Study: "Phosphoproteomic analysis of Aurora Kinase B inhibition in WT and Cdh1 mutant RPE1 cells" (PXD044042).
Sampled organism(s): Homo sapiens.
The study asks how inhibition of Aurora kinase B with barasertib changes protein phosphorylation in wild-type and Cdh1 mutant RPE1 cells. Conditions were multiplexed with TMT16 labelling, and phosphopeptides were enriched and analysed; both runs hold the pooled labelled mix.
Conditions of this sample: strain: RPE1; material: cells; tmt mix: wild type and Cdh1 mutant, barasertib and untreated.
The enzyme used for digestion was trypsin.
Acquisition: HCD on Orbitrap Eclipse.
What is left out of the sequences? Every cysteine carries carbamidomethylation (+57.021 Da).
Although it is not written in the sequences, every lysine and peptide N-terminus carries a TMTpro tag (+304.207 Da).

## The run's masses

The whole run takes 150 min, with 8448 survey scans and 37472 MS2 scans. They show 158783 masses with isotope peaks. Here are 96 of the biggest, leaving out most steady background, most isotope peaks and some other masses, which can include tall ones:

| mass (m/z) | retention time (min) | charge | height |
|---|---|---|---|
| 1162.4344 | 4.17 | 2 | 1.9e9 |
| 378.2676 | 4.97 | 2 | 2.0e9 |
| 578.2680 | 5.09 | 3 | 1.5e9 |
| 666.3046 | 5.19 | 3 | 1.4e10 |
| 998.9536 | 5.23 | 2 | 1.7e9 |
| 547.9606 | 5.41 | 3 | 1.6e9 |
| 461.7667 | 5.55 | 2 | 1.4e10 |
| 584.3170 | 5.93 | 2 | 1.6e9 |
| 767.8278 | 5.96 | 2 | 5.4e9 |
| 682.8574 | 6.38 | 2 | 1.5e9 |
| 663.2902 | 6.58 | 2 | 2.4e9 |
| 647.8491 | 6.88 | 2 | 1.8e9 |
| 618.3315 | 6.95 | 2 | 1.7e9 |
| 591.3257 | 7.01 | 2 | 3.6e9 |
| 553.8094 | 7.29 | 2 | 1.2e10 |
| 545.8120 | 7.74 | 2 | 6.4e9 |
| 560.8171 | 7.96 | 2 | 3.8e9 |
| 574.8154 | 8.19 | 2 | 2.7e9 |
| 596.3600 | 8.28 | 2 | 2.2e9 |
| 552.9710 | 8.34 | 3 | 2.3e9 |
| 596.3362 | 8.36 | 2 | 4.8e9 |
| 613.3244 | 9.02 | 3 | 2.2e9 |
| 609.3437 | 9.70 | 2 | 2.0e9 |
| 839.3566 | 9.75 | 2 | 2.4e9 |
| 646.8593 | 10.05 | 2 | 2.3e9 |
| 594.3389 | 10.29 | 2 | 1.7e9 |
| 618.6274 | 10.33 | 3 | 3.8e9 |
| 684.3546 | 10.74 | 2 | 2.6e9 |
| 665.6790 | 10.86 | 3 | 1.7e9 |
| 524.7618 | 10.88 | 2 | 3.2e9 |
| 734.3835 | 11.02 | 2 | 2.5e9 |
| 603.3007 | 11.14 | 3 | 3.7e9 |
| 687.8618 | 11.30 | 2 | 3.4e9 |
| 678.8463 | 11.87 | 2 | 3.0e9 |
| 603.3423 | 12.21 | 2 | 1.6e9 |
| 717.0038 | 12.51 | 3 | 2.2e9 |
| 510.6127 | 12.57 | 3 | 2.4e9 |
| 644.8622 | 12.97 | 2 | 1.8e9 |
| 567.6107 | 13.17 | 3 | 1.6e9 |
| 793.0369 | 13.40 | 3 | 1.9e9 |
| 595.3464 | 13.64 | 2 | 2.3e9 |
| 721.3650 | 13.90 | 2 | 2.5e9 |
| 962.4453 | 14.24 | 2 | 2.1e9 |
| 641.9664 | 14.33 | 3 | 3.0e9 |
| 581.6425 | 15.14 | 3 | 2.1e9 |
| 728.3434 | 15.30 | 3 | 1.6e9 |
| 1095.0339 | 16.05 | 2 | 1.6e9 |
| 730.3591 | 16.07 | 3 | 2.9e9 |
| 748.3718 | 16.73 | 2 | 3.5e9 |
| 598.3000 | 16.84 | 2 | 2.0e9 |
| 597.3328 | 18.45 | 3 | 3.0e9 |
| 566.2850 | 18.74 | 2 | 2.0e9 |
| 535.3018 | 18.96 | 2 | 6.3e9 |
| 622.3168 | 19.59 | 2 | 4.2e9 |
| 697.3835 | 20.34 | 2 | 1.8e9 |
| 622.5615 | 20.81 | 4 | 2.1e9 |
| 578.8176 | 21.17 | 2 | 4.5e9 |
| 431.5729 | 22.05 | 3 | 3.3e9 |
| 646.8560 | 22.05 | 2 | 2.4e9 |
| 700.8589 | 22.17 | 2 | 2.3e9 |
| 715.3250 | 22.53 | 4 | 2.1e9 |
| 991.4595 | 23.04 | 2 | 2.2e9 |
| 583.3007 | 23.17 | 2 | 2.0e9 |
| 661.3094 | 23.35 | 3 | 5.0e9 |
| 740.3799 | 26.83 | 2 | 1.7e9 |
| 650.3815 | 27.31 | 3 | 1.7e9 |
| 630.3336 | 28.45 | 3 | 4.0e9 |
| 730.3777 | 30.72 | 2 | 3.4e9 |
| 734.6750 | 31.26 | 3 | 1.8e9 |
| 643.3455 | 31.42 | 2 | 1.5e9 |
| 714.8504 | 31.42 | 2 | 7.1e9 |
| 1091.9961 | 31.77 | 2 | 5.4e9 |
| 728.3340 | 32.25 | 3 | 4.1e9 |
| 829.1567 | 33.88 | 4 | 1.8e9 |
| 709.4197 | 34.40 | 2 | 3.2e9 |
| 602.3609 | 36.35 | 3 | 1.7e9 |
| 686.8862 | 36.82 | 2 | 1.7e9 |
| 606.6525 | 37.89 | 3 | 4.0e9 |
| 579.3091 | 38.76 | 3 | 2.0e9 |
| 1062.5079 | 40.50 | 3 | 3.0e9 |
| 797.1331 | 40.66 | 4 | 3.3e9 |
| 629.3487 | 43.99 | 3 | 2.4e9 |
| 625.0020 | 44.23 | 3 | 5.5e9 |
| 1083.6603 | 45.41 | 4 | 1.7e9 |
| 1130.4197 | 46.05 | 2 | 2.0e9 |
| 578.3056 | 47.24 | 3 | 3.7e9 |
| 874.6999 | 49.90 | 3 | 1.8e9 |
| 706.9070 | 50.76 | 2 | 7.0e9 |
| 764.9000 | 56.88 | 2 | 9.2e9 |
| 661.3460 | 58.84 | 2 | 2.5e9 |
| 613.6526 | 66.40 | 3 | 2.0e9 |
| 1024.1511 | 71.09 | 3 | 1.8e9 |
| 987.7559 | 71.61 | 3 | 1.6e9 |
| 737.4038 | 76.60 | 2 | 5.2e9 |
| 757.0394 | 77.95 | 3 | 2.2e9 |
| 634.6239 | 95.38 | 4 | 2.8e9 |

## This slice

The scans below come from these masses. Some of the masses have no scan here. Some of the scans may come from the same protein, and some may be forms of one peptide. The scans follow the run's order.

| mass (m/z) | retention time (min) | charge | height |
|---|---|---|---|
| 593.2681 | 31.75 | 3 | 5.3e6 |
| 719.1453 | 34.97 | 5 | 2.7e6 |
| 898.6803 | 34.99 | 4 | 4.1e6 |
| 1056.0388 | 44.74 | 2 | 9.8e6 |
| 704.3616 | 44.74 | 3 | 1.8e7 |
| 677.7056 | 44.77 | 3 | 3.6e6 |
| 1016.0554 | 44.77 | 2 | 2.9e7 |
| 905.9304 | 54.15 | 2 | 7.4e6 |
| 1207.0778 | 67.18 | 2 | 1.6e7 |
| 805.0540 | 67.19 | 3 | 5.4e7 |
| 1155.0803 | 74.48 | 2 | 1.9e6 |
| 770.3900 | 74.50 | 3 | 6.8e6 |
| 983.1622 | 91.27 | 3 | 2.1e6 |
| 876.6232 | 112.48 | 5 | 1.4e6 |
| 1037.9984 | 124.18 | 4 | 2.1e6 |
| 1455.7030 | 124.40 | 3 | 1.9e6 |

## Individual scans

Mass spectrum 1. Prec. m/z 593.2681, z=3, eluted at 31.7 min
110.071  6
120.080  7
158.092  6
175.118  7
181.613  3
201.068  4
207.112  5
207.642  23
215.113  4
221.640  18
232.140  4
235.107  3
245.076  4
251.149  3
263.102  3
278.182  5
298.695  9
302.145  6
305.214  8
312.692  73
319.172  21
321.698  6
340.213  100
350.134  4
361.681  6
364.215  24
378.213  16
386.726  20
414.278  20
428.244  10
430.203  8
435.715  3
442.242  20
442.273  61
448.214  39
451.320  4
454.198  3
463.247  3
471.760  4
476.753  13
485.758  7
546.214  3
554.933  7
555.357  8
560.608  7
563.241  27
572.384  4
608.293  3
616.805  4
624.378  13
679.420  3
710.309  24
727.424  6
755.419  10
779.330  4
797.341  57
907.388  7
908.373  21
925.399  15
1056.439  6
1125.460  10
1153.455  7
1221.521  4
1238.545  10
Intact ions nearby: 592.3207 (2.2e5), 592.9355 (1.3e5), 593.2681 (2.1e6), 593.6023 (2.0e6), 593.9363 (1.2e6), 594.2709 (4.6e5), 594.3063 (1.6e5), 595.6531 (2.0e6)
Annotation: 175.118 is y1+, 232.140 is y2+, 319.172 is y3+, 448.214 is y4+, 563.241 is y5+, 710.309 is y6+, 797.341 is y7+, 925.399 is y8+, 1056.439 is y9+, 442.273 is b1+, 221.640 is b1++, 555.357 is b2+, 278.182 is b2++, 361.681 is b3++, 158.092 is y1-NH3+, 215.113 is y2-NH3+, 302.145 is y3-NH3+, 430.203 is y4-H2O+, 546.214 is y5-NH3+, 779.330 is y7-H2O+, 907.388 is y8-H2O+, 908.373 is y8-NH3+, 454.198 is y8-H2O++, 1125.460 is y10-H3PO4+, 1238.545 is y11-H3PO4+, 624.378 is b3-H3PO4+, 312.692 is b3-H3PO4++, 755.419 is b4-H3PO4+, 378.213 is b4-H3PO4++, 442.242 is b5-H3PO4++, 485.758 is b6-H3PO4++, 616.805 is b8-H3PO4++, 414.278 is a1+, 560.608 is p-H3PO4+++, 207.112 is int(SF-CO), 235.107 is int(SF), 245.076 is int(DE), 263.102 is int(FD), 350.134 is int(SFD), 110.071 is immonium H, 120.080 is immonium F, 305.214 is intact tag
Candidate sequences: {"HLS(+79.97)MQSFDESGR": "99%"}

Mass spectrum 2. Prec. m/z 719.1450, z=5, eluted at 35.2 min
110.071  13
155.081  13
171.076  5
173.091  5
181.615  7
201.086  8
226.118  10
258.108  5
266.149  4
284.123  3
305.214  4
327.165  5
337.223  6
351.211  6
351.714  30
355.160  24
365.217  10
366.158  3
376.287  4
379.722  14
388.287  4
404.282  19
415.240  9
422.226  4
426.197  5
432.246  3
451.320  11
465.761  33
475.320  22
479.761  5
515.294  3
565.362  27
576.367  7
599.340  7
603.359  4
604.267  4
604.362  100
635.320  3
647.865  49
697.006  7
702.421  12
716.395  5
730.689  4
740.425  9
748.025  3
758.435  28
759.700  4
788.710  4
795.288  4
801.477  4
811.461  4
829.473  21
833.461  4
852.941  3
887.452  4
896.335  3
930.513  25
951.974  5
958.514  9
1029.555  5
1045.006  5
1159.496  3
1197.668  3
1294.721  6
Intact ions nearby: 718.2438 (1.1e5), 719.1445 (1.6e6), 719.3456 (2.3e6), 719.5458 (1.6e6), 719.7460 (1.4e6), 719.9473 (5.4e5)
Annotation: 451.320 is y1+, 565.362 is y2+, 702.421 is y3+, 351.714 is y3++, 833.461 is y4+, 930.513 is y5+, 465.761 is y5++, 515.294 is y6++, 1197.668 is y8+, 599.340 is y8++, 1294.721 is y9+, 647.865 is y9++, 432.246 is y9+++, 716.395 is y10++, 852.941 is y13++, 404.282 is b1+, 475.320 is b2+, 604.362 is b3+, 758.435 is b5+, 829.473 is b6+, 958.514 is b7+, 1029.555 is b8+, 887.452 is y14-H3PO4++, 951.974 is y15-H3PO4++, 1045.006 is y17-H3PO4++, 740.425 is b5-H2O+, 811.461 is b6-H2O+, 376.287 is a1+, 576.367 is a3+, 801.477 is a6+, 155.081 is int(PG), 173.091 is int(AT), 201.086 is int(AE), 226.118 is int(PGA), 258.108 is int(GAE), 266.149 is int(PPA), 284.123 is int(EPG), 355.160 is int(AEPG), 365.217 is int(PPAV), 366.158 is int(PMH), 426.197 is int(PGAEA), 110.071 is immonium H, 305.214 is intact tag
Candidate sequences: {"VAEPGAEATSSTGEES(+79.97)GSEHPPAVPMHNK": "85%", "VAEPGAEATSSTGEESGS(+79.97)EHPPAVPMHNK": "10%"}
The peaks do not settle the modification site.

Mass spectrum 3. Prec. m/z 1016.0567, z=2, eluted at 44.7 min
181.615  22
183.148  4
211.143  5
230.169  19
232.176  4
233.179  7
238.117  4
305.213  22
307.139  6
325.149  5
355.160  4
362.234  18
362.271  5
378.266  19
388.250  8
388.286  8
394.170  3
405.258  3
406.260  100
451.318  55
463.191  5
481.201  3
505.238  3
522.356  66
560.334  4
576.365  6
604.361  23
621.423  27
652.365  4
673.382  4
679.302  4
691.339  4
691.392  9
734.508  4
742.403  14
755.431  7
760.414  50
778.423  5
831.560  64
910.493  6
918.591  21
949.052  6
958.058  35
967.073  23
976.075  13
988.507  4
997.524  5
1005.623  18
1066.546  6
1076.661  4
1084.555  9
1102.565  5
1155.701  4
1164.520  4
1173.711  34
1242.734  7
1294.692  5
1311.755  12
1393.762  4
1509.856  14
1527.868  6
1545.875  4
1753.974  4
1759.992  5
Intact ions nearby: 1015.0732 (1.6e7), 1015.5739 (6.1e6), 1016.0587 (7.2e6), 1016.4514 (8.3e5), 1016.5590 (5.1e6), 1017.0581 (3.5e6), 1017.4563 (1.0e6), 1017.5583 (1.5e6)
Annotation: 451.318 is y1+, 522.356 is y2+, 621.423 is y3+, 734.508 is y4+, 831.560 is y5+, 918.591 is y6+, 1005.623 is y7+, 1076.661 is y8+, 1173.711 is y9+, 406.260 is b1+, 604.361 is b3+, 691.392 is b4+, 1155.701 is y9-H2O+, 1242.734 is y10-H3PO4+, 1527.868 is y13-H3PO4+, 673.382 is b4-H2O+, 760.414 is b5-H3PO4+, 1102.565 is b9-H3PO4+, 378.266 is a1+, 576.365 is a3+, 183.148 is int(PL-CO), 211.143 is int(PL), 305.213 is intact tag
Candidate sequences: {"TPTSS(+79.97)PASSPLVAK": "99%"}

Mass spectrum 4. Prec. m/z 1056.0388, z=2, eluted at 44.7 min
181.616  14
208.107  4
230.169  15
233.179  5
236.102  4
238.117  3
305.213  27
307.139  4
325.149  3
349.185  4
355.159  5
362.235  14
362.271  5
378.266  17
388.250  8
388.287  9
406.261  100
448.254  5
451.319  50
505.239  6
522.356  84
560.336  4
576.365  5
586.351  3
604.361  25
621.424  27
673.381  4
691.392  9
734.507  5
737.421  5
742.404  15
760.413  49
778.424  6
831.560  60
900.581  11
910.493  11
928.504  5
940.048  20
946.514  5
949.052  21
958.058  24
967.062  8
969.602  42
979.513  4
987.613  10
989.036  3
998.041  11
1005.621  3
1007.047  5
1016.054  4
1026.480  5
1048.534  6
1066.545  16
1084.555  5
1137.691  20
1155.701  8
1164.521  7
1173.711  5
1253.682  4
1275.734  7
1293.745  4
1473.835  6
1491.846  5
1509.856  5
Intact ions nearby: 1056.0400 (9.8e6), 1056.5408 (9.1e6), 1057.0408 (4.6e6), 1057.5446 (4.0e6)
Relative to scan 3, this peptide measures about 79.96 Da heavier. The peaks in common include scan 3's b1+, b3+, b4+, y1+, y2+, y3+, y4+ and y5+. Moved by the same mass: that scan's y9+ to 1253.682.
Annotation: 451.319 is y1+, 522.356 is y2+, 621.424 is y3+, 734.507 is y4+, 831.560 is y5+, 1253.682 is y9+, 406.261 is b1+, 604.361 is b3+, 691.392 is b4+, 1026.480 is b7+, 900.581 is y6-H3PO4+, 987.613 is y7-H3PO4+, 1155.701 is y9-H3PO4+, 586.351 is b3-H2O+, 673.381 is b4-H2O+, 760.413 is b5-H3PO4+, 928.504 is b7-H3PO4+, 378.266 is a1+, 576.365 is a3+, 1007.047 is p-H3PO4++, 305.213 is intact tag
Candidate sequences: {"TPTSS(+79.97)PASS(+79.97)PLVAK": "95%"}

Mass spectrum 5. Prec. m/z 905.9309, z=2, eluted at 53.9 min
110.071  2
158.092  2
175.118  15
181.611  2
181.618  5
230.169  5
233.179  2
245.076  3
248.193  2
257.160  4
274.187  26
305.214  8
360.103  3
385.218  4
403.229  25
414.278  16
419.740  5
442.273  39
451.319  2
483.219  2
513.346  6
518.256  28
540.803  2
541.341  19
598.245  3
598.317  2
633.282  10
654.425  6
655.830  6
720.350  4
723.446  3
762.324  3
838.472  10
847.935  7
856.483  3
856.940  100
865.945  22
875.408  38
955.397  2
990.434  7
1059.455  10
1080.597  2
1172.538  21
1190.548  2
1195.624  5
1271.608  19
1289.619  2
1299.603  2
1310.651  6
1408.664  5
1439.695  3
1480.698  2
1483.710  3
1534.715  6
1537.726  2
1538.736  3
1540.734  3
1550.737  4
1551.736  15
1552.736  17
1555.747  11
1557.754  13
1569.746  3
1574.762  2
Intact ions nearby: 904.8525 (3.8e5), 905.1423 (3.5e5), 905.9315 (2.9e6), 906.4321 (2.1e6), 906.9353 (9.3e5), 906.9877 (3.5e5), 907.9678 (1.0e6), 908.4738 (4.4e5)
Annotation: 175.118 is y1+, 274.187 is y2+, 403.229 is y3+, 518.256 is y4+, 633.282 is y5+, 762.324 is y6+, 875.408 is y7+, 990.434 is y8+, 442.273 is b1+, 541.341 is b2+, 654.425 is b3+, 158.092 is y1-NH3+, 257.160 is y2-NH3+, 385.218 is y3-H2O+, 1059.455 is y9-H3PO4+, 1172.538 is y10-H3PO4+, 1271.608 is y11-H3PO4+, 723.446 is b4-H3PO4+, 838.472 is b5-H3PO4+, 1080.597 is b7-H3PO4+, 540.803 is b7-H3PO4++, 1195.624 is b8-H3PO4+, 598.317 is b8-H3PO4++, 1310.651 is b9-H3PO4+, 655.830 is b9-H3PO4++, 1439.695 is b10-H3PO4+, 720.350 is b10-H3PO4++, 414.278 is a1+, 513.346 is a2+, 856.940 is p-H3PO4++, 245.076 is int(ED), 360.103 is int(EDD), 110.071 is immonium H, 305.214 is intact tag
Candidate sequences: {"HVLS(+79.97)DLEDDEVR": "99%"}

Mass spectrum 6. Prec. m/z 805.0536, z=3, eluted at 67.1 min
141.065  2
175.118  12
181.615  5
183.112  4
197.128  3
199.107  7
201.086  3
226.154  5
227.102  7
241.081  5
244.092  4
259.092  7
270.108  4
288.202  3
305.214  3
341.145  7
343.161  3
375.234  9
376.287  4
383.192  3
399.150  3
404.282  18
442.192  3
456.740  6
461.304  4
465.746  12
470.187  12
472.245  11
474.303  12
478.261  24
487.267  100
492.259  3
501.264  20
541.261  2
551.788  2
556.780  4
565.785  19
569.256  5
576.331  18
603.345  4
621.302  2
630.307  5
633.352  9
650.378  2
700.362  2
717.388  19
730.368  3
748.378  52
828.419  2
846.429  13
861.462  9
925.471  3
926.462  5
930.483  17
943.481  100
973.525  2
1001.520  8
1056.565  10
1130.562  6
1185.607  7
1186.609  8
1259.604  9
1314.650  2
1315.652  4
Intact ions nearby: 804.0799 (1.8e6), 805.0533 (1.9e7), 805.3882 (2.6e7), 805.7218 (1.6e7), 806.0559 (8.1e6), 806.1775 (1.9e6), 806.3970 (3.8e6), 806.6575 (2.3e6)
Annotation: 175.118 is y1+, 288.202 is y2+, 375.234 is y3+, 474.303 is y4+, 603.345 is y5+, 717.388 is y6+, 846.429 is y7+, 943.481 is y8+, 472.245 is y8++, 1056.565 is y9+, 1185.607 is y10+, 1314.650 is y11+, 404.282 is b1+, 461.304 is b2+, 576.331 is b3+, 633.352 is b4+, 748.378 is b5+, 861.462 is b6+, 700.362 is y6-NH3+, 828.419 is y7-H2O+, 925.471 is y8-H2O+, 926.462 is y8-NH3+, 730.368 is b5-H2O+, 930.483 is b7-H3PO4+, 1001.520 is b8-H3PO4+, 1130.562 is b9-H3PO4+, 1259.604 is b10-H3PO4+, 376.287 is a1+, 199.107 is int(PE-CO), 201.086 is int(AE), 227.102 is int(PE), 241.081 is int(EE-H2O), 244.092 is int(EN), 259.092 is int(EE), 341.145 is int(PEN), 343.161 is int(NEV), 470.187 is int(PENE), 569.256 is int(PENEV), 305.214 is intact tag, 1186.609 is y10+ M+1, 1315.652 is y11+ M+1
Candidate sequences: {"VGDGDLS(+79.97)AEEIPENEVSLR": "99%"}

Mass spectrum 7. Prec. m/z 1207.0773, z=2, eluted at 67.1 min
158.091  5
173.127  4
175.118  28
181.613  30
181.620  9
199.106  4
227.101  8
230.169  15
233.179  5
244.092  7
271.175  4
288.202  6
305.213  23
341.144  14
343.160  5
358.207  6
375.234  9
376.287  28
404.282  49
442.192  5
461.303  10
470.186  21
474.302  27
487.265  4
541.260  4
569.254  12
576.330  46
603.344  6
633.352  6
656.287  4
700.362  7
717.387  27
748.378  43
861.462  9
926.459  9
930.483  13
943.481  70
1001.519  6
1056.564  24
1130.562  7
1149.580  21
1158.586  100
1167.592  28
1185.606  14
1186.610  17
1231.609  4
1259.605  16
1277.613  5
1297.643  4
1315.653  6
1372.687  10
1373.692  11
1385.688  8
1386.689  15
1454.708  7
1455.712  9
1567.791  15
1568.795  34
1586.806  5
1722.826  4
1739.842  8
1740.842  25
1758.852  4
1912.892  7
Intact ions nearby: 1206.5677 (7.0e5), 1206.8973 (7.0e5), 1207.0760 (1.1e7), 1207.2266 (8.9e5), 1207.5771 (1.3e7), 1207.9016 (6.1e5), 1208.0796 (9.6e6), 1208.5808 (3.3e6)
Same neutral mass as scan 6, in a different charge state and at about the same time. The peaks in common include scan 6's y2+, y3+, y4+, y5+, y6+, y8+, y9+ and y10+.
Annotation: 175.118 is y1+, 288.202 is y2+, 375.234 is y3+, 474.302 is y4+, 603.344 is y5+, 717.387 is y6+, 943.481 is y8+, 1056.564 is y9+, 1185.606 is y10+, 1385.688 is y12+, 404.282 is b1+, 461.303 is b2+, 576.330 is b3+, 633.352 is b4+, 748.378 is b5+, 861.462 is b6+, 158.091 is y1-NH3+, 271.175 is y2-NH3+, 358.207 is y3-NH3+, 700.362 is y6-NH3+, 926.459 is y8-NH3+, 1167.592 is y10-H2O+, 1454.708 is y13-H3PO4+, 1567.791 is y14-H3PO4+, 1739.842 is y16-H3PO4+, 930.483 is b7-H3PO4+, 1001.519 is b8-H3PO4+, 1130.562 is b9-H3PO4+, 1259.605 is b10-H3PO4+, 1372.687 is b11-H3PO4+, 376.287 is a1+, 199.106 is int(PE-CO), 227.101 is int(PE), 244.092 is int(EN), 341.144 is int(PEN), 343.160 is int(NEV), 470.186 is int(PENE), 569.254 is int(PENEV), 656.287 is int(PENEVS), 305.213 is intact tag, 1186.610 is y10+ M+1, 1373.692 is b11-H3PO4+ M+1, 1455.712 is y13-H3PO4+ M+1
Candidate sequences: {"VGDGDLS(+79.97)AEEIPENEVSLR": "99%"}

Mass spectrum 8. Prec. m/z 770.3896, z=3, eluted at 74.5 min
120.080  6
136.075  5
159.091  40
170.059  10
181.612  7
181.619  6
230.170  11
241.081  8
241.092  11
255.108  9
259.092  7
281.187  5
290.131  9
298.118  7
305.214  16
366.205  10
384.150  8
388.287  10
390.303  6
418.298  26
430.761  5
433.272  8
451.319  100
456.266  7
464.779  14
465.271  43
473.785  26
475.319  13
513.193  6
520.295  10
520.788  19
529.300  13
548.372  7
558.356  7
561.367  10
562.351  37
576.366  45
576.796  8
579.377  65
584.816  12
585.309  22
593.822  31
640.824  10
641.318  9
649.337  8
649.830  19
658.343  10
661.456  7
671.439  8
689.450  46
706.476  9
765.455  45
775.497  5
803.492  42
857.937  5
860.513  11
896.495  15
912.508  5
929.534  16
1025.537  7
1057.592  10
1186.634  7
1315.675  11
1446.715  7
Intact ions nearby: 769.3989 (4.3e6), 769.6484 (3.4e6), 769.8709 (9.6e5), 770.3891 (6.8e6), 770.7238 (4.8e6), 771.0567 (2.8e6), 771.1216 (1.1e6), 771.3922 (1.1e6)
Annotation: 451.319 is y1+, 579.377 is y2+, 765.455 is y3+, 896.495 is y4+, 1025.537 is y5+, 418.298 is b1+, 475.319 is b2+, 576.366 is b3+, 689.450 is b4+, 803.492 is b5+, 860.513 is b6+, 561.367 is y2-H2O+, 562.351 is y2-NH3+, 558.356 is b3-H2O+, 671.439 is b4-H2O+, 929.534 is b7-H3PO4+, 1057.592 is b8-H3PO4+, 1186.634 is b9-H3PO4+, 1315.675 is b10-H3PO4+, 1446.715 is b11-H3PO4+, 390.303 is a1+, 548.372 is a3+, 661.456 is a4+, 775.497 is a5+, 241.081 is int(EE-H2O), 259.092 is int(EE), 159.091 is immonium W, 305.214 is intact tag
Candidate sequences: {"LGTLNGS(+79.97)QEEMWQK": "99%"}

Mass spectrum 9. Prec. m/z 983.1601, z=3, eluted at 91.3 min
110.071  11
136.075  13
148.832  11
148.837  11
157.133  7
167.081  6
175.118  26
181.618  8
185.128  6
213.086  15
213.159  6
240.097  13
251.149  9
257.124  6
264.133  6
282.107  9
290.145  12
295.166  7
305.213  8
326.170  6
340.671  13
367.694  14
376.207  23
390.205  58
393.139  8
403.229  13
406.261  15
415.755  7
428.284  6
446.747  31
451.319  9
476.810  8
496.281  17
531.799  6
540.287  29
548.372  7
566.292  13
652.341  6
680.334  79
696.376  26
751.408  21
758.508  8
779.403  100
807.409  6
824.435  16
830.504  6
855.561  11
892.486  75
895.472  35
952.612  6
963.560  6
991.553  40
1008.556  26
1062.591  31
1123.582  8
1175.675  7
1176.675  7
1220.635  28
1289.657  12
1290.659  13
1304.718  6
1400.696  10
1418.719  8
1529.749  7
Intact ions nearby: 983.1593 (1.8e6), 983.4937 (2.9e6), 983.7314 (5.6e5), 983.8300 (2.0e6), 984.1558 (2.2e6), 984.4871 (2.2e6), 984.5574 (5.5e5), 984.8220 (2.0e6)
Annotation: 175.118 is y1+, 290.145 is y2+, 403.229 is y3+, 540.287 is y4+, 696.376 is y6+, 824.435 is y7+, 895.472 is y8+, 1008.556 is y9+, 1123.582 is y10+, 1220.635 is y11+, 406.261 is b1+, 566.292 is b2+, 680.334 is b3+, 779.403 is b4+, 892.486 is b5+, 991.553 is b6+, 1062.591 is b7+, 1175.675 is b8+, 1304.718 is b9+, 807.409 is y7-NH3+, 1289.657 is y12-H3PO4+, 652.341 is a3+, 751.408 is a4+, 963.560 is a6+, 157.133 is int(AL-CO), 185.128 is int(AL), 213.086 is int(PD), 213.159 is int(VL), 251.149 is int(HL), 257.124 is int(QQ), 326.170 is int(PDI), 110.071 is immonium H, 305.213 is intact tag, 1176.675 is b8+ M+1, 1290.659 is y12-H3PO4+ M+1
Candidate sequences: {"TCNVLVALEQQS(+79.97)PDIAQGVHLDR": "99%"}

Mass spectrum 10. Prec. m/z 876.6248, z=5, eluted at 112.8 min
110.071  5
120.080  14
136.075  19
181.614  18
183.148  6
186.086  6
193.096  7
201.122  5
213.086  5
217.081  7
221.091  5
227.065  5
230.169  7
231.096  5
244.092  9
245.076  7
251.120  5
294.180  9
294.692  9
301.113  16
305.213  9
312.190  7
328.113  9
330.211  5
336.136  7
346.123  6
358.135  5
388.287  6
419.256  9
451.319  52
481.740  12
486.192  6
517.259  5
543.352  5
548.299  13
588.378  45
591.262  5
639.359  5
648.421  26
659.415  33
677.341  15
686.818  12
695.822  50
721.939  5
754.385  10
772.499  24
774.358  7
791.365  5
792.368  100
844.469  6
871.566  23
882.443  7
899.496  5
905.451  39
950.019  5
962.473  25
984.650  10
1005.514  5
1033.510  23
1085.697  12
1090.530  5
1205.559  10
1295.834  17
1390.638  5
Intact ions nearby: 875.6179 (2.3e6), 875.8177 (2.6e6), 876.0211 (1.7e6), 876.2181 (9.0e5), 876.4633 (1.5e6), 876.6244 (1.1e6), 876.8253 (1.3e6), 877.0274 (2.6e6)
Annotation: 451.319 is y1+, 588.378 is y2+, 294.692 is y2++, 659.415 is y3+, 330.211 is y3++, 772.499 is y4+, 871.566 is y5+, 984.650 is y6+, 1085.697 is y7+, 543.352 is y7++, 1295.834 is y9+, 648.421 is y9++, 721.939 is y10++, 419.256 is b1+, 548.299 is b2+, 677.341 is b3+, 792.368 is b4+, 905.451 is b5+, 962.473 is b6+, 1033.510 is b7+, 1090.530 is b8+, 1205.559 is b9+, 1390.638 is b11+, 774.358 is b4-H2O+, 1005.514 is a7+, 186.086 is int(QG), 193.096 is int(GY-CO), 213.086 is int(ET-H2O), 217.081 is int(TD), 221.091 is int(GY), 227.065 is int(ED-H2O), 231.096 is int(ET), 244.092 is int(DQ), 245.076 is int(ED), 294.180 is int(PLT-H2O), 301.113 is int(GDQ), 312.190 is int(PLT), 328.113 is int(TDE-H2O), 336.136 is int(MFG), 346.123 is int(TDE), 358.135 is int(GDQG), 110.071 is immonium H, 120.080 is immonium F, 136.075 is immonium Y, 305.213 is intact tag
Candidate sequences: {"NEEDIGAGDQGLMFGYATDETEECM(+15.99)PLTIVLAHK": "90%", "NEEDIGAGDQGLM(+15.99)FGYATDETEECMPLTIVLAHK": "10%"}
The peaks do not settle the modification site.

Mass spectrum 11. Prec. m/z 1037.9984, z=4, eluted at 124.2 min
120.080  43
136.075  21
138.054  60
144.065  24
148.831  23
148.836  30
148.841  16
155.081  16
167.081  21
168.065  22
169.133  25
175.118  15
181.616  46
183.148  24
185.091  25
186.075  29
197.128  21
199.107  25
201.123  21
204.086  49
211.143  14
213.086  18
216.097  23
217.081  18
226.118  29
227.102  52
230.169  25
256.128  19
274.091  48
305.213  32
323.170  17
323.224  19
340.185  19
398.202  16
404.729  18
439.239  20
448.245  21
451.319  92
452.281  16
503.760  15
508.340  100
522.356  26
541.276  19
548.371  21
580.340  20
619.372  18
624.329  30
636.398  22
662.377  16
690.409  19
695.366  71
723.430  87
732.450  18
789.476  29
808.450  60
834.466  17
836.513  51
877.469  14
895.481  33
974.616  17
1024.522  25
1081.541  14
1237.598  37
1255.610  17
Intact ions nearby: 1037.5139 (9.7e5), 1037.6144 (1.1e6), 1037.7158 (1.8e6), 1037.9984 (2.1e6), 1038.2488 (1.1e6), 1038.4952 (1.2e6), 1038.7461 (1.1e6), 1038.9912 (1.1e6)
Annotation: 451.319 is y1+, 508.340 is y2+, 636.398 is y3+, 723.430 is y4+, 836.513 is y5+, 452.281 is b1+, 580.340 is b2+, 695.366 is b3+, 808.450 is b4+, 895.481 is b5+, 1024.522 is b6+, 1081.541 is b7+, 1255.610 is b9+, 619.372 is y3-NH3+, 877.469 is b5-H2O+, 1237.598 is b9-H2O+, 120.080 is immonium F, 305.213 is intact tag
Candidate sequences: {"FQDLSEGSSIS(+79.97)QLSFAEDISADEDDQILSQGK as its M+1 isotope": "30%", "FQDLSEGSSISQLS(+79.97)FAEDISADEDDQILSQGK as its M+1 isotope": "25%", "FQDLSEGSSISQLSFAEDIS(+79.97)ADEDDQILSQGK as its M+1 isotope": "20%", "none of these": "25%"}
The peaks do not settle the modification site.

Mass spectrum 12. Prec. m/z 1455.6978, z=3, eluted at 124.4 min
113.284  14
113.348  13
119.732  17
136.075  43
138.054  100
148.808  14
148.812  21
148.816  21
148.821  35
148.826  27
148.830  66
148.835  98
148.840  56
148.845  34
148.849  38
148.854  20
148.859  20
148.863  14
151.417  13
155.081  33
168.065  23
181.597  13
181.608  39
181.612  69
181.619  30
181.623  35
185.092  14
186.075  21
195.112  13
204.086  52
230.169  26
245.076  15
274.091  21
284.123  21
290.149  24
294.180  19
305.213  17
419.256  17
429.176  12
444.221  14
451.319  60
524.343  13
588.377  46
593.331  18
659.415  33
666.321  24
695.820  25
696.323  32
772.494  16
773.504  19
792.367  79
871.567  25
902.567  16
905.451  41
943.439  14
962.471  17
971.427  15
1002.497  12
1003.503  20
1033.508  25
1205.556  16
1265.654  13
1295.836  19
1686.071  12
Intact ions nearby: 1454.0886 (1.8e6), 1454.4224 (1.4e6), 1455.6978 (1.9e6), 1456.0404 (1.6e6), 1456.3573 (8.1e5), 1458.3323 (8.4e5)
Annotation: 451.319 is y1+, 588.377 is y2+, 659.415 is y3+, 772.494 is y4+, 871.567 is y5+, 1295.836 is y9+, 419.256 is b1+, 792.367 is b4+, 905.451 is b5+, 962.471 is b6+, 1033.508 is b7+, 1205.556 is b9+, 524.343 is int(PLTIV), 136.075 is immonium Y, 305.213 is intact tag, 773.504 is y4+ M+1
Candidate sequences: {"NEEDIGAGDQGLMFGYATDETEECMPLTIVLAHK as its M+2 isotope": "70%", "NEEDIGAGDQ(+0.98)GLMFGYATDETEECMPLTIVLAHK as its M+1 isotope": "15%"}
Either deamidation, or the instrument picked a heavier isotope.

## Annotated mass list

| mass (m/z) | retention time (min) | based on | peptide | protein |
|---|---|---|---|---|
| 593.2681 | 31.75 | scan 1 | HLS(+79.97)MQSFDESGR | NIN |
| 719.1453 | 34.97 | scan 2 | VAEPGAEATSSTGEES(+79.97)GSEHPPAVPMHNK (site uncertain) | RRP1B |
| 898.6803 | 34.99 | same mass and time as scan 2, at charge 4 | VAEPGAEATSSTGEES(+79.97)GSEHPPAVPMHNK (site uncertain) | RRP1B |
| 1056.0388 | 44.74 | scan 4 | TPTSS(+79.97)PASS(+79.97)PLVAK | RRP1B |
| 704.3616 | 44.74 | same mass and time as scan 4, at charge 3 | TPTSS(+79.97)PASS(+79.97)PLVAK | RRP1B |
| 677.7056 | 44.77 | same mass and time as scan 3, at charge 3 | TPTSS(+79.97)PASSPLVAK | RRP1B |
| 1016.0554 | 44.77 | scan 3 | TPTSS(+79.97)PASSPLVAK | RRP1B |
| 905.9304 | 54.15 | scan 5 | HVLS(+79.97)DLEDDEVR | NIN |
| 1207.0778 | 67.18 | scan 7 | VGDGDLS(+79.97)AEEIPENEVSLR | RRP1B |
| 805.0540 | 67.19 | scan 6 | VGDGDLS(+79.97)AEEIPENEVSLR | RRP1B |
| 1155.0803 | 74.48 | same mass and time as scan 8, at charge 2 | LGTLNGS(+79.97)QEEMWQK | NIN |
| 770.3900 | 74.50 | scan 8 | LGTLNGS(+79.97)QEEMWQK | NIN |
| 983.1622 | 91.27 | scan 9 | TCNVLVALEQQS(+79.97)PDIAQGVHLDR | MAT2A |
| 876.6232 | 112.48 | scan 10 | NEEDIGAGDQGLMFGYATDETEECM(+15.99)PLTIVLAHK (site uncertain) | MAT2A |
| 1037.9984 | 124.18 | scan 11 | FQDLSEGSSIS(+79.97)QLSFAEDISADEDDQILSQGK as its M+1 isotope (only a guess) | RRP1B, if the peptide is right |
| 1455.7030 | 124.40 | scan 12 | NEEDIGAGDQGLMFGYATDETEECMPLTIVLAHK as its M+2 isotope (uncertain) | MAT2A |

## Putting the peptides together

- Scans 1, 5 and 8: 3 peptides of Ninein (NIN, Q8N4C6). These scans cover residues 267-278, 1142-1153 and 1544-1557 of its 2090 residues.
- Scans 2, 3, 4, 6 and 7: 3 peptides of Ribosomal RNA processing protein 1 homolog B (RRP1B, Q14684). These scans cover residues 239-257, 443-471 and 728-741 of its 758 residues. Scan 11 may belong here too.
- Scans 9, 10 and 12: 2 peptides of S-adenosylmethionine synthase isoform type-2 (MAT2A, P31153). These scans cover residues 103-159 of its 395 residues.